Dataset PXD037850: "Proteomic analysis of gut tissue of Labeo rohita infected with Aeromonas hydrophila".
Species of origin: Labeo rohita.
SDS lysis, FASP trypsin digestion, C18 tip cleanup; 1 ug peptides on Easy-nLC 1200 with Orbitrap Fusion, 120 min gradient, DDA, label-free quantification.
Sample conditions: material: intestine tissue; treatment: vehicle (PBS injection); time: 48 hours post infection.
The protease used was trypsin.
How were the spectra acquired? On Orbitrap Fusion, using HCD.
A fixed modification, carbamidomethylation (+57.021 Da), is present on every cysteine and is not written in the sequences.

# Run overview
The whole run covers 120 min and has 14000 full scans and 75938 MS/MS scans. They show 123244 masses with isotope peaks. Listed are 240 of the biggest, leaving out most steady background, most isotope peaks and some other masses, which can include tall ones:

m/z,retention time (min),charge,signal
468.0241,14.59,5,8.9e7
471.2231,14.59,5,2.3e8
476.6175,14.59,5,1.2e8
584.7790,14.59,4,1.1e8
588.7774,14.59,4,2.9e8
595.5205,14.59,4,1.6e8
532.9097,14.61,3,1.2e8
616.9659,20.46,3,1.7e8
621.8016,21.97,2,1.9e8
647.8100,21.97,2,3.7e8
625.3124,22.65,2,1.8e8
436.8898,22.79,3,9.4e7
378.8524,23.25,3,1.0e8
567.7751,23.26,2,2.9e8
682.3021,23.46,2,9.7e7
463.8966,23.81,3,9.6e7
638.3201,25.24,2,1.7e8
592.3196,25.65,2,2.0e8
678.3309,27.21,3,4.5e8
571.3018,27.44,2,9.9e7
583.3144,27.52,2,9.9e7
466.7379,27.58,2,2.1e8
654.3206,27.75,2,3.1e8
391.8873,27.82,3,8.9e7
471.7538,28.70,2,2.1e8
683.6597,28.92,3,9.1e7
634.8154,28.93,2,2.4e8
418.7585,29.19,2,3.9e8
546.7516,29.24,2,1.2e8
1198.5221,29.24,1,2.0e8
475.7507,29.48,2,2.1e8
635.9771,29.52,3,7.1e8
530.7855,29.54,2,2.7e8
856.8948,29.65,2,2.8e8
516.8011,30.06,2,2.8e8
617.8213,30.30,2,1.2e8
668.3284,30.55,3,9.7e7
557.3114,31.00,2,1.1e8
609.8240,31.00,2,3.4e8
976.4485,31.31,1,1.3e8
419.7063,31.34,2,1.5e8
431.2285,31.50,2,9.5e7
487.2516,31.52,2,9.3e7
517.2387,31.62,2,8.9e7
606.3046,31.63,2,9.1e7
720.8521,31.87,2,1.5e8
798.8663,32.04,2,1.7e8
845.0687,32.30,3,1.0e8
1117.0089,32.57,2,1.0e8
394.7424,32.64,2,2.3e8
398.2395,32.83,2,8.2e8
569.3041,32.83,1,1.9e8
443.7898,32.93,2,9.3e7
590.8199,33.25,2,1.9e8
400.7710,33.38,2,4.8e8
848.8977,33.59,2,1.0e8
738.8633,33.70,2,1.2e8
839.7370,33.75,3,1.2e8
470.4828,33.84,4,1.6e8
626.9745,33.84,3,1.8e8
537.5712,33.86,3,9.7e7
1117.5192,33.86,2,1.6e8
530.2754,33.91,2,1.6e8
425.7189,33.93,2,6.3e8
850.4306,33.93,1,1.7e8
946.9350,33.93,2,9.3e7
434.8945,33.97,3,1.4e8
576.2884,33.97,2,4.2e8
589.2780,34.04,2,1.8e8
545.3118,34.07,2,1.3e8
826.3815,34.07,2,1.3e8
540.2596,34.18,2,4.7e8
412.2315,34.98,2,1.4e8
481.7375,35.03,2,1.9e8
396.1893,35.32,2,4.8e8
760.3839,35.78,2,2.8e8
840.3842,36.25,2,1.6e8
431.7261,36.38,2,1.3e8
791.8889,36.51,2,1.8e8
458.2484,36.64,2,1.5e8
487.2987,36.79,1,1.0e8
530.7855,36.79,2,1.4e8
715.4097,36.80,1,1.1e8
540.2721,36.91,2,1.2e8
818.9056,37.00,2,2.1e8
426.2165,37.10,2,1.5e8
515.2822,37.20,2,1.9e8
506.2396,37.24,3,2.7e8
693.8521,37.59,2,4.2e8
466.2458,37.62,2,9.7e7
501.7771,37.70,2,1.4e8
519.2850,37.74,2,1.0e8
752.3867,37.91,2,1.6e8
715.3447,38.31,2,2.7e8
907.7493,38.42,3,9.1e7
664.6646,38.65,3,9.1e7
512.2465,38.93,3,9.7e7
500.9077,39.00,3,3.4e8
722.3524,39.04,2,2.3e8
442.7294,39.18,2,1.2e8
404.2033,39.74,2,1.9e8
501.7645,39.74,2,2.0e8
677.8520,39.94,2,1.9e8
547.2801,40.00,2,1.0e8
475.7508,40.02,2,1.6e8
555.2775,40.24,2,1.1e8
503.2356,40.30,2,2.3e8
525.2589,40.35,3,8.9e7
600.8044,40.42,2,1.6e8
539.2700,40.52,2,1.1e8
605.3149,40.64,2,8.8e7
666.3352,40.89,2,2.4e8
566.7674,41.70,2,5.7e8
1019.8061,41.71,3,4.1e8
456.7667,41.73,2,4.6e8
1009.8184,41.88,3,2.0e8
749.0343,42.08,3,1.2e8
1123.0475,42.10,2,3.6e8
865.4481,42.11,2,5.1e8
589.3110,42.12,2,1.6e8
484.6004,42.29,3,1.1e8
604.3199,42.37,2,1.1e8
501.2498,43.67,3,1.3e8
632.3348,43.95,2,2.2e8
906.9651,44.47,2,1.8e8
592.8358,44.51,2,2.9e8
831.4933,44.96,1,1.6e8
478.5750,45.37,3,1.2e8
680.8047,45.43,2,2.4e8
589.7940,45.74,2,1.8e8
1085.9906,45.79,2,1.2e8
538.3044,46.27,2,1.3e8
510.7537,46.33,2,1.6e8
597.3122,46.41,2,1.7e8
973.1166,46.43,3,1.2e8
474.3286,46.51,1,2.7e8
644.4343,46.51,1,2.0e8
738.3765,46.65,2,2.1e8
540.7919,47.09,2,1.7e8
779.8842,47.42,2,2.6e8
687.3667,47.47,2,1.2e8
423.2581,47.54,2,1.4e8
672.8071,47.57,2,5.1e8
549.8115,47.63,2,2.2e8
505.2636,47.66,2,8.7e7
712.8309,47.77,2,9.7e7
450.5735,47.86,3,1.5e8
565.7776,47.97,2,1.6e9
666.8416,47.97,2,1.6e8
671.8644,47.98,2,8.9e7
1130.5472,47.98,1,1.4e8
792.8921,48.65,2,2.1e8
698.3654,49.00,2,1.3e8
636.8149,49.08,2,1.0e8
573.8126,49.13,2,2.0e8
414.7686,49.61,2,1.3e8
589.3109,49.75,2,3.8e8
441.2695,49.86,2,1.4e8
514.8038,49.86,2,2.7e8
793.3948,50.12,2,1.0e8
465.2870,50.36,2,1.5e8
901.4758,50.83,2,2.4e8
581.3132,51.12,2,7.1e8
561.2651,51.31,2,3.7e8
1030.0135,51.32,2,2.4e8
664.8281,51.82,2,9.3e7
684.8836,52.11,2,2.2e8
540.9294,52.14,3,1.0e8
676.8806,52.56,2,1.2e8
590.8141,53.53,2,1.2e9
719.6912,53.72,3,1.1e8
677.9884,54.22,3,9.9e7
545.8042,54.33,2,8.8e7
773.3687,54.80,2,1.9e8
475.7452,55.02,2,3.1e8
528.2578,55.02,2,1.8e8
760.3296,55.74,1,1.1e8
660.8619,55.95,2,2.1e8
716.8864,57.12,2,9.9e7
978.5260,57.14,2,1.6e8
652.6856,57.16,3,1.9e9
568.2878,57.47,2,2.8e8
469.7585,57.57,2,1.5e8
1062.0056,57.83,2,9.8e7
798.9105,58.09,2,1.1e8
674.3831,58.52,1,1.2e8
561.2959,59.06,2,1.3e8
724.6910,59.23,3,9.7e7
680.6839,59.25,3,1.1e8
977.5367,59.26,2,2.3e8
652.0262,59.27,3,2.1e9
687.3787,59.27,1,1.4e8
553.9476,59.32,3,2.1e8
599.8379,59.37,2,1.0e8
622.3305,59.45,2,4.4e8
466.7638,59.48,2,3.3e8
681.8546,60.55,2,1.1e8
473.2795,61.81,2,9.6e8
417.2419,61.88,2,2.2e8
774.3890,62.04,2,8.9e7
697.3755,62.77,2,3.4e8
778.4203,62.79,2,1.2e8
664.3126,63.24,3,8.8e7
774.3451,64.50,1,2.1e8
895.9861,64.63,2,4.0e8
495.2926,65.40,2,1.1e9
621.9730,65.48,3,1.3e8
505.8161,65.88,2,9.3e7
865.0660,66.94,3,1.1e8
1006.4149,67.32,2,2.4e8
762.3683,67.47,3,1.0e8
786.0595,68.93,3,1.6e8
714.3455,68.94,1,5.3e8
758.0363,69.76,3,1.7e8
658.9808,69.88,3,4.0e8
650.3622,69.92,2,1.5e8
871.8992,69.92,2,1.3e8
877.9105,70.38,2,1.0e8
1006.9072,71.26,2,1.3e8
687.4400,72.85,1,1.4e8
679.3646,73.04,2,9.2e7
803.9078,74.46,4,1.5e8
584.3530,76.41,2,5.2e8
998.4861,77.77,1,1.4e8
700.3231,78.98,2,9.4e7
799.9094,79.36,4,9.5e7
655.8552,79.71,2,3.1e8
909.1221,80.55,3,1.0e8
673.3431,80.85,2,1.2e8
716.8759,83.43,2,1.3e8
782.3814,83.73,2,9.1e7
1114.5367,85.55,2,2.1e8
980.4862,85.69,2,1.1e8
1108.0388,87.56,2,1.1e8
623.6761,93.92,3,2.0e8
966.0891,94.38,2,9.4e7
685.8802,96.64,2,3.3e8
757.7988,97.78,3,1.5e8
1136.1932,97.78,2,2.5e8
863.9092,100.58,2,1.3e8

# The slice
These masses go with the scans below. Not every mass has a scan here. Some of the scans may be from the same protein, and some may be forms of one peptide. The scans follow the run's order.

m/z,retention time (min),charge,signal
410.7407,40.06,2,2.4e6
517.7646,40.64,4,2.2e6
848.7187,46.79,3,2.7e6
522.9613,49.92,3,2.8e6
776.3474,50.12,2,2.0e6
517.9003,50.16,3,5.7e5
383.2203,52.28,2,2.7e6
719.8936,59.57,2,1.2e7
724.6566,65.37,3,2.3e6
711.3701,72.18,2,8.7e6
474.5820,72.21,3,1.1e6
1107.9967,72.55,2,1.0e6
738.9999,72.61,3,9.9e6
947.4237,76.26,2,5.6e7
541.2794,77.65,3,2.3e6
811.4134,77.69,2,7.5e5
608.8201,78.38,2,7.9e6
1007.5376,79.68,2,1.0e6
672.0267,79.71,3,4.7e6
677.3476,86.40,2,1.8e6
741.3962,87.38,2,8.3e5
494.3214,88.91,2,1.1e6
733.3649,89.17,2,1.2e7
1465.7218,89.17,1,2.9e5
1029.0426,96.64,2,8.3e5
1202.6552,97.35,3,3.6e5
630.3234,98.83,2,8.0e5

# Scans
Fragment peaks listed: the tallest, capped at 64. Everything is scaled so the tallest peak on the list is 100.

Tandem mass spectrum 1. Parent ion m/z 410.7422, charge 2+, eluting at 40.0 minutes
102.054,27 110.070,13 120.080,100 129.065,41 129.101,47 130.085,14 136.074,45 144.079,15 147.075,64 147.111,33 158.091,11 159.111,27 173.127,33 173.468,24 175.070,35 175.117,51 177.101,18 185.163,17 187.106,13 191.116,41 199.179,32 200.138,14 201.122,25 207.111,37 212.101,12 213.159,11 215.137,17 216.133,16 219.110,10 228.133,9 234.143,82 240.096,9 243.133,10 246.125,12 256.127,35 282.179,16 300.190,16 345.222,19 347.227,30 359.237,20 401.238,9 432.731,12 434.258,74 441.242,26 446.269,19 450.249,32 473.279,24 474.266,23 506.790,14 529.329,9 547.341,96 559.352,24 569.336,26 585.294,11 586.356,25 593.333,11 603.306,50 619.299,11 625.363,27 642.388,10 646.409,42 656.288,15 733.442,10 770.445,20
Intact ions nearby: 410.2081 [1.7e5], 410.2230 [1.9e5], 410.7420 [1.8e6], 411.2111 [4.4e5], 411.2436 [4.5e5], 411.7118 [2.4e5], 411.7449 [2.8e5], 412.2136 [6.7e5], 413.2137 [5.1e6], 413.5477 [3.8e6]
Peaks accounted for: y1 (147.111); y2 (234.143); y3 (347.227); y4 (434.258); y5 (547.341); y6 (646.409); y7 (733.442); b2 (175.070); y1-H2O (129.101); y1-NH3 (130.085); y2-H2O (216.133); y5-H2O (529.329); b3-H2O (256.127); a2 (147.075); int(SVL-H2O) (282.179); int(SVL) (300.190); int(LSLS) (401.238)
Top hit: SSVLSLSK
Confidence: 99%
From: ribonuclease H (H4Q32_029140, A0ABQ8L616)

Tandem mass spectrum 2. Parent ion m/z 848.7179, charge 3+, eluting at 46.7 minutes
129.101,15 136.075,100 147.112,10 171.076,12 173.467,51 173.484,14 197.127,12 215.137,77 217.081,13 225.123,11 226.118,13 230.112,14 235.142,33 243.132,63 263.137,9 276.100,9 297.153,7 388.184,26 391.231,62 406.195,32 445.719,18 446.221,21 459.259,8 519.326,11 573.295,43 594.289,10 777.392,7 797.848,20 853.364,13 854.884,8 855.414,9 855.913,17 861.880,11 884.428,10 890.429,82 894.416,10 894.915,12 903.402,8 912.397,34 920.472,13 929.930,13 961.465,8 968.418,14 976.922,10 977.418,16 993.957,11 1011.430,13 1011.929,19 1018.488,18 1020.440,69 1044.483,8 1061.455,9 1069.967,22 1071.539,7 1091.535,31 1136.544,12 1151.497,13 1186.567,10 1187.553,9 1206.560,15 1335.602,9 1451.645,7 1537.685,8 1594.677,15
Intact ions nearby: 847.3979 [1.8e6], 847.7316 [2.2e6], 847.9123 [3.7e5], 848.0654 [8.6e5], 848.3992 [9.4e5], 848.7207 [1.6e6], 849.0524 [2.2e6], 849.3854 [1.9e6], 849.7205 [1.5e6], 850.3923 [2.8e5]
Peaks accounted for: y1 (147.112); y3 (391.231); y4 (519.326); y8 (920.472); y10 (1091.535); y11 (1206.560); y12 (1335.602); y14 (1537.685); y15 (1594.677); y15 2+ (797.848); y16 2+ (861.880); y17 2+ (912.397); y18 2+ (976.922); y19 2+ (1020.440); y20 2+ (1069.967); y21 2+ (1151.497); b2 (243.132); b3 (406.195); y1-H2O (129.101); y16-NH3 2+ (853.364); y17-H2O 2+ (903.402); y18-NH3 2+ (968.418); y19-H2O 2+ (1011.430); y19-NH3 2+ (1011.929); y20-NH3 2+ (1061.455); b2-H2O (225.123); b3-H2O (388.184); a2 (215.137); int(SE) (217.081); int(TQ) (230.112); int(YV-CO) (235.142); int(YV) (263.137); imm(Y) (136.075); y18 2+ 13C (977.418)
Top hit: ELYVSETQGSDEDGNGSEQKPFK
Confidence: 99%
From: Ferrochelatase (ROHU_022128, A0A498MW09)

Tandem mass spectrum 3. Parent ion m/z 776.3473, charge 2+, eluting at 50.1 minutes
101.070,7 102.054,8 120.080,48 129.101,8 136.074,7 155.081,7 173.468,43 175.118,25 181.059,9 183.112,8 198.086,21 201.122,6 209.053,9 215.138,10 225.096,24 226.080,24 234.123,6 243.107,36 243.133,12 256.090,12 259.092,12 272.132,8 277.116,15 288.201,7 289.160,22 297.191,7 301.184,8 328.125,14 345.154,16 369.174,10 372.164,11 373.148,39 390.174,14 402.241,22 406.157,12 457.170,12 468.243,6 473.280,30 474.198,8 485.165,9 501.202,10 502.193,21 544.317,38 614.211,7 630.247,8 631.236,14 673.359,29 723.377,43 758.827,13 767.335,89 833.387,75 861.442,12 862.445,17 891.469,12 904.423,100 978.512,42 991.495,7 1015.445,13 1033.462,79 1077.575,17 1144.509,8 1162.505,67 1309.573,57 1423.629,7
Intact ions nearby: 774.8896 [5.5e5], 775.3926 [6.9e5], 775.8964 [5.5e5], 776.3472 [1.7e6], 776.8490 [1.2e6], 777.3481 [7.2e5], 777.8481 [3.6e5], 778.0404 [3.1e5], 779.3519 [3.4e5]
Peaks accounted for: y1 (175.118); y2 (289.160); y3 (402.241); y4 (473.280); y5 (544.317); y6 (673.359); y7 (833.387); y8 (904.423); y9 (1033.462); y10 (1162.505); y11 (1309.573); y12 (1423.629); b2 (243.107); b3 (390.174); y2-NH3 (272.132); b2-H2O (225.096); b2-NH3 (226.080); b3-H2O (372.164); b3-NH3 (373.148); b4-H2O (501.202); b4-NH3 (502.193); b5-H2O (630.247); b5-NH3 (631.236); a1 (101.070); prec-H2O 2+ (767.335); int(EE) (259.092); int(FE) (277.116); int(FEE) (406.157); imm(E) (102.054); imm(F) (120.080)
Top hit: QNFEEACEAAINR
Confidence: 99%
From: Ferritin (ROHU_009312, A0A498M9Z8)

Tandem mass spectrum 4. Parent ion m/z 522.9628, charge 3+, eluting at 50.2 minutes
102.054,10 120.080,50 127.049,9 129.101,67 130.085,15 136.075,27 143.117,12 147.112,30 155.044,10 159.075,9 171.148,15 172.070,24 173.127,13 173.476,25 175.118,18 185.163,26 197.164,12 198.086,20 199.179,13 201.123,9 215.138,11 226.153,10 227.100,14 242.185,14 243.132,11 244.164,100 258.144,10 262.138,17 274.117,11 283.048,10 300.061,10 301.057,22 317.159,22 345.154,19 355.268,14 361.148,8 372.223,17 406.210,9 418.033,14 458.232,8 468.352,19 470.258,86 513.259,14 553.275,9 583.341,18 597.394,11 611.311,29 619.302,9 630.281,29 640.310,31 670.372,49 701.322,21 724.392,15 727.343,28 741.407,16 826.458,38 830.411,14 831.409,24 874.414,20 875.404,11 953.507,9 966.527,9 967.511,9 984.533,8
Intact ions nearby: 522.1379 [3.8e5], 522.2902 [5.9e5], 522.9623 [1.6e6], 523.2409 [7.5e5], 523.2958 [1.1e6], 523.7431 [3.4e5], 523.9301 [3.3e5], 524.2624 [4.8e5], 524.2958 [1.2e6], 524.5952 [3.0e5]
Peaks accounted for: y1 (147.112); y2 (244.164); y4 (470.258); y5 (583.341); y6 (670.372); y7 (741.407); b2 (242.185); b3 (355.268); b4 (468.352); b5 (597.394); b7 (826.458); b9 (984.533); y1-H2O (129.101); y1-NH3 (130.085); y2-H2O (226.153); b9-H2O (966.527); b9-NH3 (967.511); imm(E) (102.054)
Top hit: KIIIENDASLPEPK
Confidence: 99%
From: Ferrochelatase (ROHU_022128, A0A498MW09)

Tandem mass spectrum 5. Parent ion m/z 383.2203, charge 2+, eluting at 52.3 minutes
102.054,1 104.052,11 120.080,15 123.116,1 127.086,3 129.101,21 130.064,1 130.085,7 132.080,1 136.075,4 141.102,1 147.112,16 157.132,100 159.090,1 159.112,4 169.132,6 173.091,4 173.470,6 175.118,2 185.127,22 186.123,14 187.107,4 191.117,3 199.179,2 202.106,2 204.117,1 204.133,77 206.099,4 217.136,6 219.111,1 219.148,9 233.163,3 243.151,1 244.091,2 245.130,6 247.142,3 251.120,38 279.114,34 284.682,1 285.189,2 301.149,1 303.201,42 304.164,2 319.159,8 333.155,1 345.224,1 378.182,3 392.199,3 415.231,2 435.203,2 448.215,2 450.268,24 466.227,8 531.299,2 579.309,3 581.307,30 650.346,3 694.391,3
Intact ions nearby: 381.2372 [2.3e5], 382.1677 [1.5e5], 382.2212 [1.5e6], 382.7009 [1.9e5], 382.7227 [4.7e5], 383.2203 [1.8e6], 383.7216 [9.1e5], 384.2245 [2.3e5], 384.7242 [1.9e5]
Peaks accounted for: y1 (147.112); y2 (204.133); y3 (303.201); y4 (450.268); y5 (581.307); y6 (694.391); b2 (185.127); y1-H2O (129.101); y1-NH3 (130.085); y2-H2O (186.123); y2-NH3 (187.107); y3-H2O (285.189); a2 (157.132); int(LM-CO) (217.136); int(FV-CO) (219.148); int(LM) (245.130); int(FV) (247.142); int(MF-CO) (251.120); int(MF) (279.114); int(FVG) (304.164); int(MFV) (378.182); int(LMF) (392.199); int(MFVG) (435.203); imm(M) (104.052); imm(F) (120.080)
Top hit: ALMFVGK
Confidence: 99%
From: Ferrochelatase (ROHU_022128, A0A498MW09)
Probably mixed in: LAIFDGK, 2+, precursor 382.22. Ions: y3 (319.159); y4 (466.227); y5 (579.309); y6 (650.346)

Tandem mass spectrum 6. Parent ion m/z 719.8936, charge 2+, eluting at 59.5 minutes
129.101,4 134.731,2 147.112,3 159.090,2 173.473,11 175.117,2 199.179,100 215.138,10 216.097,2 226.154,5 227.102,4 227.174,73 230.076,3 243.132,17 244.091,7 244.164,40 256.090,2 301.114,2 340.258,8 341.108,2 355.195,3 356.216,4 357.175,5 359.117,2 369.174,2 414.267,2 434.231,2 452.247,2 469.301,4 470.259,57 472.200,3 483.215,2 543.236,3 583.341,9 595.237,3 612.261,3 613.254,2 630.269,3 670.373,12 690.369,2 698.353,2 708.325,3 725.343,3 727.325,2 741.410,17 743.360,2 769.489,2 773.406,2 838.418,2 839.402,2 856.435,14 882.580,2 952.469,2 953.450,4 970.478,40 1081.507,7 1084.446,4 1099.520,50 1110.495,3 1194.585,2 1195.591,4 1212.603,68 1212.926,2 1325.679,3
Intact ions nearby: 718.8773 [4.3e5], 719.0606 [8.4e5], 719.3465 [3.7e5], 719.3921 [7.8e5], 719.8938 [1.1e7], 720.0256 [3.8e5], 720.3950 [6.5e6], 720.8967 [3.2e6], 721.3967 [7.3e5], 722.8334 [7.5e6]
Relative to scan 4, this peptide measures about 128.09 Da lighter. Recurring here: scan 4's y1, y2, y4, y6 and y7. Moved by the same mass: scan 4's b3 to 227.174 (b2 here), b4 to 340.258 (b3 here), b5 to 469.301 (b4 here), b9 to 856.435 (b8 here).
Peaks accounted for: y1 (147.112); y2 (244.164); y4 (470.259); y6 (670.373); y7 (741.410); y9 (970.478); y10 (1099.520); y11 (1212.603); y12 (1325.679); b2 (227.174); b3 (340.258); b4 (469.301); b5 (583.341); b8 (856.435); y1-H2O (129.101); y2-H2O (226.154); y3-H2O (355.195); y4-H2O (452.247); y9-H2O (952.469); y9-NH3 (953.450); y10-H2O (1081.507); y11-H2O (1194.585); b8-H2O (838.418); b8-NH3 (839.402); a2 (199.179); int(IE-CO) (215.138); int(EN-CO) (216.097); int(PE) (227.102); int(ND) (230.076); int(IE) (243.132); int(EN) (244.091); int(NDA) (301.114); int(END-H2O) (341.108); int(IIE) (356.216); int(IEN) (357.175); int(END) (359.117); int(IEND) (472.200)
Top hit: IIIENDASLPEPK
Confidence: 99%
From: Ferrochelatase (ROHU_022128, A0A498MW09)

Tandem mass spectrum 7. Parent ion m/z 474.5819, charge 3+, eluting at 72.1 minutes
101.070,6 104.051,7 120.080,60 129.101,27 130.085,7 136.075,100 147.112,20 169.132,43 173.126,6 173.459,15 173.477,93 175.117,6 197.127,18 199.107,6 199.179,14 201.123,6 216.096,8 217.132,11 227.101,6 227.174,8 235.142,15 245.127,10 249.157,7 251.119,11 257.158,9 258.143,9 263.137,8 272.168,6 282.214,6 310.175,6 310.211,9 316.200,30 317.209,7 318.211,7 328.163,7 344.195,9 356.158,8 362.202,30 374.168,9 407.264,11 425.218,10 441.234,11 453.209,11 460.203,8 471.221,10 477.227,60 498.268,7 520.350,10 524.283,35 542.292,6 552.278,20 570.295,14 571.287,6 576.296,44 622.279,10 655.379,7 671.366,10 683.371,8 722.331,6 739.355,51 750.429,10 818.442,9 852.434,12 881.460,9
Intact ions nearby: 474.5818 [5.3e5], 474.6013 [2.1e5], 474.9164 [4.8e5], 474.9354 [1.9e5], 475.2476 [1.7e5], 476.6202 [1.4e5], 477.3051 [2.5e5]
Peaks accounted for: y1 (147.112); y3 (362.202); y4 (477.227); y5 (576.296); y6 (739.355); y7 (852.434); b2 (227.101); b3 (374.168); b4 (471.221); b6 (683.371); y1-H2O (129.101); y1-NH3 (130.085); y2-H2O (257.158); y2-NH3 (258.143); y4-NH3 (460.203); y6-NH3 (722.331); b3-H2O (356.158); b4-H2O (453.209); b5-H2O (552.278); a2 (199.107); a6 (655.379); int(PV-CO) (169.132); int(PV) (197.127); int(SQ) (216.096); int(PF-CO) (217.132); int(YV-CO) (235.142); int(PF) (245.127); int(YV) (263.137); int(PVI) (310.211); int(FPV) (344.195); imm(Q) (101.070); imm(F) (120.080); imm(Y) (136.075)
Top hit: EPFPVIYVDSQK
Confidence: 99%
From: Ferrochelatase (ROHU_022128, A0A498MW09)

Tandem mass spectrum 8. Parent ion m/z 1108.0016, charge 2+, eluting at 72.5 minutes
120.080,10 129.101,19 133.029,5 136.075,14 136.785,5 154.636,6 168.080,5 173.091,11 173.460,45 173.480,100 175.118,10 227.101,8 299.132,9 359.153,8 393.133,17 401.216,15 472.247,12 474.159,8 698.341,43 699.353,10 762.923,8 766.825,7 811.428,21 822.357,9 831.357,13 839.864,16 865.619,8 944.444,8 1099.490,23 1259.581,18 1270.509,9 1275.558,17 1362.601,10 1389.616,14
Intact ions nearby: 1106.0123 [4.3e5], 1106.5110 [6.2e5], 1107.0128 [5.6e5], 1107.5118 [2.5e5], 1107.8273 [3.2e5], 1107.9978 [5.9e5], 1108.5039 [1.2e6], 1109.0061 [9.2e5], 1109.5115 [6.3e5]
Peaks accounted for: y1 (175.118); y3 (401.216); y4 (472.247); y6 (698.341); y7 (811.428); y11 (1259.581); b3 (359.153); b2-NH3 (227.101); imm(F) (120.080); imm(Y) (136.075)
Top hit: KDDGTFYEFGEDIPEAPER
Confidence: 90%
From: Ferrochelatase (ROHU_022128, A0A498MW09)

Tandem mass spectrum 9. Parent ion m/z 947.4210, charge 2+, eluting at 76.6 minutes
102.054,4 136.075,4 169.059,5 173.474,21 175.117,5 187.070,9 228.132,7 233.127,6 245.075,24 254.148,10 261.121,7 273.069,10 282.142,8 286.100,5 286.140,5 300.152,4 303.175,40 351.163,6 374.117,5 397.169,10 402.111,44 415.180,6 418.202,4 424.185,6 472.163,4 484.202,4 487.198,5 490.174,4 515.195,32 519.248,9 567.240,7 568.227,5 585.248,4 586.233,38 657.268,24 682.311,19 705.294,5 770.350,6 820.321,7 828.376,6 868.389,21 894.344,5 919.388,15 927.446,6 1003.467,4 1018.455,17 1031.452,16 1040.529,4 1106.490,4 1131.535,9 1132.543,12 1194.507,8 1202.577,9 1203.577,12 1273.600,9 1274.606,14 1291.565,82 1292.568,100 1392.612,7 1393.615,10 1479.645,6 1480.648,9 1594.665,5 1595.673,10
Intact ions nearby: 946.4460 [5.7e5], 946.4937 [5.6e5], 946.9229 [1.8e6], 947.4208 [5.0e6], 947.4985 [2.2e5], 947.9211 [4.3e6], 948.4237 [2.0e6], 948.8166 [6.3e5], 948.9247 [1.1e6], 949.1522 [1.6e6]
Peaks accounted for: y1 (175.117); y2 (303.175); y3 (418.202); y4 (519.248); y5 (682.311); y6 (868.389); y7 (1031.452); y8 (1194.507); y9 (1291.565); y10 (1392.612); y11 (1479.645); y12 (1594.665); b2 (187.070); b3 (300.152); b4 (415.180); b2-H2O (169.059); b3-H2O (282.142); b4-H2O (397.169); b5-H2O (484.202); b6-H2O (585.248); a1 (102.054); int(GID) (286.140); int(PYY) (424.185); imm(Y) (136.075); y9 13C (1292.568); y10 13C (1393.615); y11 13C (1480.648)
Top hit: EGIDSTPYYWYTDQR
Confidence: 99%
From: Ferrochelatase (ROHU_022128, A0A498MW09)

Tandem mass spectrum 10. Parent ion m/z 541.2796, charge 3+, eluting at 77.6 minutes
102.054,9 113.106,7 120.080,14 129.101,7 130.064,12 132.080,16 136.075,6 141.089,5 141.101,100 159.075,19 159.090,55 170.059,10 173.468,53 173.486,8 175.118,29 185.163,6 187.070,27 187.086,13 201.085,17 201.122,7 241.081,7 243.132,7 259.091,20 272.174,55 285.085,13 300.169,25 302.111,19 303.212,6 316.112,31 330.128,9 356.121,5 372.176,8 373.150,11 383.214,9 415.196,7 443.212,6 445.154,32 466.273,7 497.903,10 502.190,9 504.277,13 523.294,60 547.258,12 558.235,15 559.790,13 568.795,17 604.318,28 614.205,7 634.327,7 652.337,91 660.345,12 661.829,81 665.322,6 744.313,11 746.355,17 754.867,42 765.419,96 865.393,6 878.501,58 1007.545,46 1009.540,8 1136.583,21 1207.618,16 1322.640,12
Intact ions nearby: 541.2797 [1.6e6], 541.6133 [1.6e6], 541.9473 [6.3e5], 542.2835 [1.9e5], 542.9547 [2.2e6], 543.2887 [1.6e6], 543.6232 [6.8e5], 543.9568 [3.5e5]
Peaks accounted for: y1 (175.118); y2 (303.212); y3 (466.273); y4 (523.294); y5 (652.337); y6 (765.419); y6 2+ (383.214); y7 (878.501); y8 (1007.545); y8 2+ (504.277); y9 (1136.583); y9 2+ (568.795); y10 (1207.618); y10 2+ (604.318); y11 (1322.640); y11 2+ (661.829); y12 2+ (754.867); b2 (300.169); b3 (415.196); b6 (744.313); y5-H2O (634.327); y9-H2O 2+ (559.790); y12-NH3 2+ (746.355); a2 (272.174); int(DA-CO) (159.075); int(DA) (187.070); int(AE) (201.085); int(EE-H2O) (241.081); int(EL) (243.132); int(EE) (259.091); int(WD) (302.111); int(DAE) (316.112); int(AEE) (330.128); int(EEL) (372.176); int(WDA) (373.150); int(AEEL) (443.212); int(DAEE) (445.154); int(WDAE) (502.190); imm(E) (102.054); imm(Y) (136.075); imm(W) (159.090)
Top hit: IWDAEELLEGYKR
Confidence: 99%
From: Ferrochelatase (ROHU_022128, A0A498MW09)

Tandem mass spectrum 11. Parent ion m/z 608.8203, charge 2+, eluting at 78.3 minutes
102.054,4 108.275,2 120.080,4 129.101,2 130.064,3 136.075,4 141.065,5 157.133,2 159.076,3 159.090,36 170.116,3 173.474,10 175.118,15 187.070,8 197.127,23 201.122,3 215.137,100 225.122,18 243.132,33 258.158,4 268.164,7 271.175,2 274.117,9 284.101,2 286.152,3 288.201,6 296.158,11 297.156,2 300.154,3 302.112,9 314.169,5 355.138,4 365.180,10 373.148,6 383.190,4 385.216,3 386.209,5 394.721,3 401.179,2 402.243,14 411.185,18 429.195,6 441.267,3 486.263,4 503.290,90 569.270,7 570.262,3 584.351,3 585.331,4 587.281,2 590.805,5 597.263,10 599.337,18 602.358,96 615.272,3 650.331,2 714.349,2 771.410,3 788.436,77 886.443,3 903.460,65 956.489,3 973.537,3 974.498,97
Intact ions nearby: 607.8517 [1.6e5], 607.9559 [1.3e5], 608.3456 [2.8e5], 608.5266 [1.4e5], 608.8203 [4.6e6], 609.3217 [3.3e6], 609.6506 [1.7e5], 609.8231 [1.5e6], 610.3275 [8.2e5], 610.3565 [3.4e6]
Peaks accounted for: y1 (175.118); y2 (288.201); y3 (402.243); y4 (503.290); y5 (602.358); y6 (788.436); y6 2+ (394.721); y7 (903.460); y8 (974.498); b2 (243.132); b3 (314.169); b4 (429.195); b5 (615.272); y2-NH3 (271.175); y3-NH3 (385.216); y4-NH3 (486.263); y5-H2O (584.351); y5-NH3 (585.331); y6-NH3 (771.410); y6-NH3 2+ (386.209); y7-NH3 (886.443); y8-H2O (956.489); b2-H2O (225.122); b3-H2O (296.158); b4-H2O (411.185); b5-H2O (597.263); a1 (102.054); a2 (215.137); a5 (587.281); int(AD-CO) (159.076); int(AD) (187.070); int(VT) (201.122); int(WV-CO) (258.158); int(DW-CO) (274.117); int(WV) (286.152); int(LAD) (300.154); int(DW) (302.112); int(ADW) (373.148); int(DWV) (401.179); imm(W) (159.090)
Top hit: ELADWVTNLR
Confidence: 99%
From: Ferritin (ROHU_009312, A0A498M9Z8)

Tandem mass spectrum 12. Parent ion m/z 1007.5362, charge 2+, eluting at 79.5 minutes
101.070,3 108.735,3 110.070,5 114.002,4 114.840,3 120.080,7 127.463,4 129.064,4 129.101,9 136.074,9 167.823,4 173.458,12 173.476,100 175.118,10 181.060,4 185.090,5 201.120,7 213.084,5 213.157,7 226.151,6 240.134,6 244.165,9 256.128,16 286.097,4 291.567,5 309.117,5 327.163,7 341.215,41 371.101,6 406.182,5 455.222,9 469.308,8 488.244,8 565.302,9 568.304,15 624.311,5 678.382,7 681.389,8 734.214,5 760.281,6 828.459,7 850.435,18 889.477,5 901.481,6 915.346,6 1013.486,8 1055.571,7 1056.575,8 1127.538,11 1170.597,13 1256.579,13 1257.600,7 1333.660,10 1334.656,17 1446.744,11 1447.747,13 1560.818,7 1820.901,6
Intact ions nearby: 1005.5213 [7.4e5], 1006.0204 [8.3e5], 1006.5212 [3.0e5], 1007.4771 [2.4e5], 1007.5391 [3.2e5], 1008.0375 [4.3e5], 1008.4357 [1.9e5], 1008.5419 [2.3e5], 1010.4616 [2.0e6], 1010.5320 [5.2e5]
Peaks accounted for: y2 (244.165); y3 (341.215); y4 (469.308); y7 (828.459); y9 (1055.571); y10 (1170.597); y11 (1333.660); y12 (1446.744); b2 (185.090); b3 (256.128); b4 (327.163); b5 (455.222); b6 (568.304); b7 (681.389); y1-H2O (129.101); y2-H2O (226.151); int(PDFK) (488.244); imm(Q) (101.070); imm(F) (120.080); imm(Y) (136.074); y9 13C (1056.575); y12 13C (1447.747)
Top hit: SPAAQLLYDLNPDFKPPK
Confidence: 99%
From: Ferrochelatase (ROHU_022128, A0A498MW09)

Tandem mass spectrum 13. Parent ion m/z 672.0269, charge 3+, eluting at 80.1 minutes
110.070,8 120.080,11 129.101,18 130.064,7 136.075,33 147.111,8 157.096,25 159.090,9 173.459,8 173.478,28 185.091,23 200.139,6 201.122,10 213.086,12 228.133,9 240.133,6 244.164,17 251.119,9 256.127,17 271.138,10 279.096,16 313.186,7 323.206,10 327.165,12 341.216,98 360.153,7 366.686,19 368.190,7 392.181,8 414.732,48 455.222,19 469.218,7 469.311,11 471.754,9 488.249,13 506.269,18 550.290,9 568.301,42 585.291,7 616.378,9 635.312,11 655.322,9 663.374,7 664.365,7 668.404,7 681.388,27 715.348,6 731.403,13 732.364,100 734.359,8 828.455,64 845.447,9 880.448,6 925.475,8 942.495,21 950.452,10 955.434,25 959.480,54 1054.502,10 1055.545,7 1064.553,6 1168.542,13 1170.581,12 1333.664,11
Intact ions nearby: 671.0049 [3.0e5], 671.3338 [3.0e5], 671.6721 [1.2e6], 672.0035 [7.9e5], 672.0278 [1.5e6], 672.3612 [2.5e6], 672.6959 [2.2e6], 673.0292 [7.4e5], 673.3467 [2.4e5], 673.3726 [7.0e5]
The same neutral mass as scan 12, at another charge. Recurring here: that scan's b5, b6, b7, y2, y3, y4, y7 and y11.
Peaks accounted for: y1 (147.111); y2 (244.164); y3 (341.216); y4 (469.311); y5 (616.378); y6 (731.403); y7 (828.455); y7 2+ (414.732); y8 (942.495); y8 2+ (471.754); y11 (1333.664); b2 (185.091); b3 (256.127); b4 (327.165); b5 (455.222); b6 (568.301); b7 (681.388); b9 (959.480); y1-H2O (129.101); y3-H2O (323.206); y8-NH3 (925.475); b6-H2O (550.290); b7-H2O (663.374); b7-NH3 (664.365); a2 (157.096); a3 (228.133); int(PD) (213.086); int(PAA) (240.133); int(AAQ) (271.138); int(YD) (279.096); int(AQL) (313.186); int(PDF) (360.153); int(PAAQ) (368.190); int(LYD) (392.181); int(PDFK) (488.249); imm(F) (120.080); imm(Y) (136.075)
Top hit: SPAAQLLYDLNPDFKPPK
Confidence: 99%
From: Ferrochelatase (ROHU_022128, A0A498MW09)

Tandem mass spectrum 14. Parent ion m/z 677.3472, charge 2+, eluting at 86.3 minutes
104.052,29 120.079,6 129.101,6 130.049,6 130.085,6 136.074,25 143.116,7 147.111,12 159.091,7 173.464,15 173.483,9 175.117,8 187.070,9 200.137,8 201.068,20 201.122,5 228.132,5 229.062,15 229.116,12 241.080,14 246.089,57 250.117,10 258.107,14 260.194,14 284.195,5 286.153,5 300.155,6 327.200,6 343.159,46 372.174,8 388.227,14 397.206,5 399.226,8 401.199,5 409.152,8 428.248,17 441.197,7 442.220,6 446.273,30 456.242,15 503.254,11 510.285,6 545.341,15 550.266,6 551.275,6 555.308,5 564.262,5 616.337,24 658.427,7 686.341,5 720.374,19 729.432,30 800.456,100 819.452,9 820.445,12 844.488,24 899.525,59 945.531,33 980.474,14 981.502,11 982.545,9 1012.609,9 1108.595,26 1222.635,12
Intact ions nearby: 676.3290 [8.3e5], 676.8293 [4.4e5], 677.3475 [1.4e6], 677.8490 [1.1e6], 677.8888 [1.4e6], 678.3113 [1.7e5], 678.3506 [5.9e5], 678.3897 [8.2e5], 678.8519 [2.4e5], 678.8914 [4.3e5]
Peaks accounted for: y1 (147.111); y2 (260.194); y3 (446.273); y4 (545.341); y5 (658.427); y7 (844.488); y8 (945.531); y9 (1108.595); y10 (1222.635); b2 (246.089); b3 (409.152); y1-H2O (129.101); y1-NH3 (130.085); b2-NH3 (229.062); int(AIV) (284.195); int(DAI) (300.155); int(TDAI) (401.199); imm(M) (104.052); imm(Y) (136.074); imm(W) (159.091)
Top hit: MNYTDAIVWLK
Confidence: 99%
From: Ferrochelatase (ROHU_022128, A0A498MW09)
Probably mixed in: LDNLVAILDVNR, 2+, precursor 677.89. Ions: y1 (175.117); b2 (229.116); b3 (343.159); y3 (388.227); b4 (456.242); y4 (503.254); b5 (555.308); y5 (616.337); y7 (800.456); y8 (899.525); y9 (1012.609)

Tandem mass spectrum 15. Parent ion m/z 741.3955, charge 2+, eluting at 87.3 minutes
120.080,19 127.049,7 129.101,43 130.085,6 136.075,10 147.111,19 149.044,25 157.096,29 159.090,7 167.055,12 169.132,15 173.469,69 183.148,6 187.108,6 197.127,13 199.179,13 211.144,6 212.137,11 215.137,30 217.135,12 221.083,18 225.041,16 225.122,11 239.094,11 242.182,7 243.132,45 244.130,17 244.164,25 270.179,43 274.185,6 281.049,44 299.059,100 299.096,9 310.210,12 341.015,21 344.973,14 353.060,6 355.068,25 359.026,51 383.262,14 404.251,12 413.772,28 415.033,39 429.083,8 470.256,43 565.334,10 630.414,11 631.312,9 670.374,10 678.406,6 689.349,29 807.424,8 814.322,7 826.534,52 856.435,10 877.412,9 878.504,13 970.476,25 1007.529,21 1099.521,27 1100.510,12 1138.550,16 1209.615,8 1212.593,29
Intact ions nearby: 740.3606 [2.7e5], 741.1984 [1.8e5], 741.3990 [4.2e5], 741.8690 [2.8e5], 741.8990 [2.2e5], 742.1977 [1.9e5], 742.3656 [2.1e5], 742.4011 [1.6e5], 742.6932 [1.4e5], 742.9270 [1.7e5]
Relative to scan 6, this peptide measures about 43.00 Da heavier. The peaks in common include that scan's y1, y2, y4, y6, y9, y10 and y11. Shifted by that mass: that scan's b2 to 270.179, b3 to 383.262.
Peaks accounted for: y1 (147.111); y2 (244.164); y4 (470.256); y6 (670.374); y8 (856.435); y9 (970.476); y10 (1099.521); y11 (1212.593); b1 (157.096); b2 (270.179); b3 (383.262); y1-NH3 (130.085); y5-H2O (565.334); a1 (129.101); a2 (242.182)
Top hit: (carb)-IIIENDASLPEPK
Confidence: 85%
From: Ferrochelatase (ROHU_022128, A0A498MW09)

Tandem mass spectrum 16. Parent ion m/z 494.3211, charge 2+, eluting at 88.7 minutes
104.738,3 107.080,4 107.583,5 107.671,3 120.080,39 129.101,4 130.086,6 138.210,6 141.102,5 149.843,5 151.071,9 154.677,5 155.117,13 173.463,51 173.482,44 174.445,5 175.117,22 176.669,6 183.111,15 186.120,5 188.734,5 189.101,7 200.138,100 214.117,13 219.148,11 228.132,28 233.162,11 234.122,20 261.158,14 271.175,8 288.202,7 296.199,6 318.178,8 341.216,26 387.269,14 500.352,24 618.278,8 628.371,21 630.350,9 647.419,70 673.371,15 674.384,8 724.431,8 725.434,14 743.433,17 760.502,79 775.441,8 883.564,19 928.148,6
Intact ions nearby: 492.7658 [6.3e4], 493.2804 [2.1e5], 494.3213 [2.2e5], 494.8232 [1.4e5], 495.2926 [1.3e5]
Peaks accounted for: y1 (175.117); y2 (288.202); y3 (387.269); y4 (500.352); y5 (647.419); y6 (760.502); b2 (228.132); b3 (341.216); y2-NH3 (271.175); a2 (200.138); int(LF-CO) (233.162); int(LF) (261.158); imm(F) (120.080)
Top hit: NLLFIVLR
Confidence: 99%
From: Ferrochelatase (ROHU_022128, A0A498MW09)

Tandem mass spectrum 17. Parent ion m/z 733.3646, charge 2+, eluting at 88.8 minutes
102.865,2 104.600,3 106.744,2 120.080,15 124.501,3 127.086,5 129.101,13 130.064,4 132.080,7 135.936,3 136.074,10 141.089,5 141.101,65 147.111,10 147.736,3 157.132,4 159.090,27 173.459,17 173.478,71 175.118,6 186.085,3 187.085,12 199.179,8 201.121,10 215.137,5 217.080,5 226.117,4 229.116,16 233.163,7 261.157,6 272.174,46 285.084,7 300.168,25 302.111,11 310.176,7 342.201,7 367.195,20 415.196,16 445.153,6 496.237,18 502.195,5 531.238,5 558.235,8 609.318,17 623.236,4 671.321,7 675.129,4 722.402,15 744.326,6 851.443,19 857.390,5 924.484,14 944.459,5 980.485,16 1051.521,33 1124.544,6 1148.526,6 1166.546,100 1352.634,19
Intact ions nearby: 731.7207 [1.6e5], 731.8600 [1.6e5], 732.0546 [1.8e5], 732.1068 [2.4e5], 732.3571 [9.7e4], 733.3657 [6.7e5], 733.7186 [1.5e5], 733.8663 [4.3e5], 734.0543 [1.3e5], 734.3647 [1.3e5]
Compared with scan 10, this peptide measures about 156.10 Da lighter. The peaks in common include that scan's b2 and b3. Moved by the same mass: that scan's y2 to 147.111 (y1 here), y3 to 310.176 (y2 here), y4 to 367.195 (y3 here), y5 to 496.237 (y4 here), y6 to 609.318 (y5 here).
Peaks accounted for: y1 (147.111); y2 (310.176); y3 (367.195); y4 (496.237); y5 (609.318); y6 (722.402); y7 (851.443); y8 (980.485); y9 (1051.521); y10 (1166.546); y11 (1352.634); b2 (300.168); b3 (415.196); b7 (857.390); y1-H2O (129.101); a2 (272.174); int(WD) (302.111); int(DAEE) (445.153); imm(Y) (136.074); imm(W) (159.090)
Top hit: IWDAEELLEGYK
Confidence: 99%
From: Ferrochelatase (ROHU_022128, A0A498MW09)

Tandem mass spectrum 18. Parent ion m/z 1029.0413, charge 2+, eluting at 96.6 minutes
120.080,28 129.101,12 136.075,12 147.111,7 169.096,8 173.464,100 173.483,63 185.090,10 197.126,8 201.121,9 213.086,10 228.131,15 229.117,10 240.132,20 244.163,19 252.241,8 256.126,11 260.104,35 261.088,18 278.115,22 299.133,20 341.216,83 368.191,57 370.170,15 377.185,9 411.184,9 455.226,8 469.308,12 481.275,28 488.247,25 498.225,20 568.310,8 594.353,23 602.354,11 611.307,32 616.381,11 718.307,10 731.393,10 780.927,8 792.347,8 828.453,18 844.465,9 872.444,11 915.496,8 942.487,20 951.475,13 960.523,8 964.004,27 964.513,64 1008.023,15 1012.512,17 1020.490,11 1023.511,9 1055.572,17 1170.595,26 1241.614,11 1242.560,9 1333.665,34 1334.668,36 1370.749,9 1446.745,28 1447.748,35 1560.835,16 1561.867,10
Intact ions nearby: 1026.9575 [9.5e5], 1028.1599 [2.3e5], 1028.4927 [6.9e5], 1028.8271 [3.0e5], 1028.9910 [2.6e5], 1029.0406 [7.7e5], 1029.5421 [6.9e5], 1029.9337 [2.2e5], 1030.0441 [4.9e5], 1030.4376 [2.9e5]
Compared with scan 13, this peptide measures about 43.01 Da heavier. Recurring here: scan 13's y2, y3, y4, y5, y6, y7, y8 and y11. Shifted by that mass: scan 13's b3 to 299.133, b4 to 370.170, b5 to 498.225, b6 to 611.307.
Peaks accounted for: y1 (147.111); y2 (244.163); y3 (341.216); y4 (469.308); y5 (616.381); y6 (731.393); y7 (828.453); y8 (942.487); y9 (1055.572); y10 (1170.595); y11 (1333.665); y12 (1446.745); y14 2+ (844.465); y16 2+ (915.496); y17 2+ (964.004); b3 (299.133); b4 (370.170); b5 (498.225); b6 (611.307); y1-H2O (129.101); int(PAA) (240.132); int(PAAQ) (368.191); int(PAAQL) (481.275); int(PDFK) (488.247); int(PAAQLL) (594.353); imm(F) (120.080); imm(Y) (136.075); y11 13C (1334.668); y12 13C (1447.748)
Top hit: (carb)-SPAAQLLYDLNPDFKPPK
Confidence: 90%
From: Ferrochelatase (ROHU_022128, A0A498MW09)

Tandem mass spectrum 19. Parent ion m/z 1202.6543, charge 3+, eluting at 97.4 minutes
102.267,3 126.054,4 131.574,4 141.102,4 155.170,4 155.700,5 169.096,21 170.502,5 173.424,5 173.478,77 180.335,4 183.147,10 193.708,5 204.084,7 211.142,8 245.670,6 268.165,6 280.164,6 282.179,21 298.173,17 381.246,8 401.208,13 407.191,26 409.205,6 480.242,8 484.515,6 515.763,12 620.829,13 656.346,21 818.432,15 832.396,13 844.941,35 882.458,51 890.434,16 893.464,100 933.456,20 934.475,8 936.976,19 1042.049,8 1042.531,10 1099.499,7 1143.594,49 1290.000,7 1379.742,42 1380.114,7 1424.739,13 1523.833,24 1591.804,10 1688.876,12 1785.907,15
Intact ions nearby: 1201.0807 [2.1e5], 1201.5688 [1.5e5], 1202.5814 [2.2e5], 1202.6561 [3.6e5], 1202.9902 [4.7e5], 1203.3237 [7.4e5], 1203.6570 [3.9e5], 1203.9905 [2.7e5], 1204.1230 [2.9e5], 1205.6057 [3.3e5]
Peaks accounted for: y3 (401.208); y8 (882.458); y13 (1379.742); y15 (1591.804); y16 (1688.876); y16 2+ (844.941); y17 (1785.907); y17 2+ (893.464); y18 2+ (936.976); y20 2+ (1042.049); b9 (818.432); b10 (933.456); b12 (1143.594); b16 (1523.833); a3 (268.165); int(PA-CO) (141.102); int(PA) (169.096); int(PL-CO) (183.147); int(PL) (211.142); int(PIS-H2O) (280.164); int(LPA) (282.179); int(PIS) (298.173); int(PALV) (381.246); int(PPPD) (407.191); int(PDPV) (409.205); int(PPAVD) (480.242)
Top hit: TPPASPPAVDPLPALVPISPPPDPVTSLPPSSLPER
Confidence: 90%
From: MICOS complex subunit Mic19-like isoform X1 (ROHU_036981, A0A498MLI9)

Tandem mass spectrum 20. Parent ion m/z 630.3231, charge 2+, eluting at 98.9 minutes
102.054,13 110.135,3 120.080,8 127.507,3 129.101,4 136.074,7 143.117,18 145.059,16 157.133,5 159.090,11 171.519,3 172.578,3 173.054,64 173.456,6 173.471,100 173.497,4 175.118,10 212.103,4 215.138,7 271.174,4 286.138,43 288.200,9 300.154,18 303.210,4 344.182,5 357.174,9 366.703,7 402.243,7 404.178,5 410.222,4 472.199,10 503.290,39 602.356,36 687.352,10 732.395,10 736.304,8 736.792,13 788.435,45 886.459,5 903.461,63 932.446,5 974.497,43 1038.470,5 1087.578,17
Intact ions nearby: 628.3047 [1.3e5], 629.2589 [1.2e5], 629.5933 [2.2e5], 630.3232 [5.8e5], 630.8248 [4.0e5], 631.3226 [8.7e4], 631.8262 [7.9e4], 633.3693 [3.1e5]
Against scan 11, this peptide measures about 43.01 Da heavier. Shared peaks include that scan's y1, y2, y3, y4, y5, y6, y7 and y8. Shifted by that mass: that scan's b2 to 286.138, b3 to 357.174, b4 to 472.199.
Peaks accounted for: y1 (175.118); y2 (288.200); y3 (402.243); y4 (503.290); y5 (602.356); y6 (788.435); y7 (903.461); y8 (974.497); y9 (1087.578); b1 (173.054); b2 (286.138); b3 (357.174); b4 (472.199); y2-NH3 (271.174); a1 (145.059); int(LAD) (300.154); imm(E) (102.054); imm(W) (159.090)
Top hit: (carb)-ELADWVTNLR
Confidence: 90%
From: Ferritin (ROHU_009312, A0A498M9Z8)

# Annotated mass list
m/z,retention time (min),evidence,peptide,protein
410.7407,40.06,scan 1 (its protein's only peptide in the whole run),SSVLSLSK,ribonuclease H (A0ABQ8L616) (rests on one peptide)
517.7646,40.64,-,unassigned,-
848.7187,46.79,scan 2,ELYVSETQGSDEDGNGSEQKPFK,Ferrochelatase (A0A498MW09)
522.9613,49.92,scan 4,KIIIENDASLPEPK,Ferrochelatase (A0A498MW09)
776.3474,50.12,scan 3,QNFEEACEAAINR,Ferritin (A0A498M9Z8)
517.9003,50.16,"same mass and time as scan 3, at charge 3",QNFEEACEAAINR,Ferritin (A0A498M9Z8)
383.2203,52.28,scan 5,ALMFVGK,Ferrochelatase (A0A498MW09)
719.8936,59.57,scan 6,IIIENDASLPEPK,Ferrochelatase (A0A498MW09)
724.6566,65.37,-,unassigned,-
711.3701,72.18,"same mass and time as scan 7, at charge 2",EPFPVIYVDSQK,Ferrochelatase (A0A498MW09)
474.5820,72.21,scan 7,EPFPVIYVDSQK,Ferrochelatase (A0A498MW09)
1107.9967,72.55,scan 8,KDDGTFYEFGEDIPEAPER,Ferrochelatase (A0A498MW09)
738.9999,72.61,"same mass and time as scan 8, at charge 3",KDDGTFYEFGEDIPEAPER,Ferrochelatase (A0A498MW09)
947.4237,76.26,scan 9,EGIDSTPYYWYTDQR,Ferrochelatase (A0A498MW09)
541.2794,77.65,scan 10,IWDAEELLEGYKR,Ferrochelatase (A0A498MW09)
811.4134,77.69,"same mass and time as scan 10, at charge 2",IWDAEELLEGYKR,Ferrochelatase (A0A498MW09)
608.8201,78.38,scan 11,ELADWVTNLR,Ferritin (A0A498M9Z8)
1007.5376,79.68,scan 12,SPAAQLLYDLNPDFKPPK,Ferrochelatase (A0A498MW09)
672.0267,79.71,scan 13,SPAAQLLYDLNPDFKPPK,Ferrochelatase (A0A498MW09)
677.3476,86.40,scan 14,MNYTDAIVWLK,Ferrochelatase (A0A498MW09)
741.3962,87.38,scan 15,(carb)-IIIENDASLPEPK,Ferrochelatase (A0A498MW09)
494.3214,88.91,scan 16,NLLFIVLR,Ferrochelatase (A0A498MW09)
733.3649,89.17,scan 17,IWDAEELLEGYK,Ferrochelatase (A0A498MW09)
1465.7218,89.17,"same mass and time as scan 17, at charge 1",IWDAEELLEGYK,Ferrochelatase (A0A498MW09)
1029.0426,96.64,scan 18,(carb)-SPAAQLLYDLNPDFKPPK,Ferrochelatase (A0A498MW09)
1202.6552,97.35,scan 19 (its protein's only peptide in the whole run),TPPASPPAVDPLPALVPISPPPDPVTSLPPSSLPER,MICOS complex subunit Mic19-like isoform X1 (A0A498MLI9) (rests on one peptide)
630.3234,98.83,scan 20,(carb)-ELADWVTNLR,Ferritin (A0A498M9Z8)

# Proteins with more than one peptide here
- Scans 2, 4, 5, 6, 7, 8, 9, 10, 12, 13, 14, 15, 16, 17 and 18: 12 peptides of Ferrochelatase (ROHU_022128, A0A498MW09). These scans cover residues 12-34, 39-57, 107-120, 141-148, 366-383, 389-399, 405-423 and 477-504 of its 926 residues.
- Scans 3, 11 and 20: 2 peptides of Ferritin (ROHU_009312, A0A498M9Z8). These scans cover residues 7-19 and 144-153 of its 177 residues.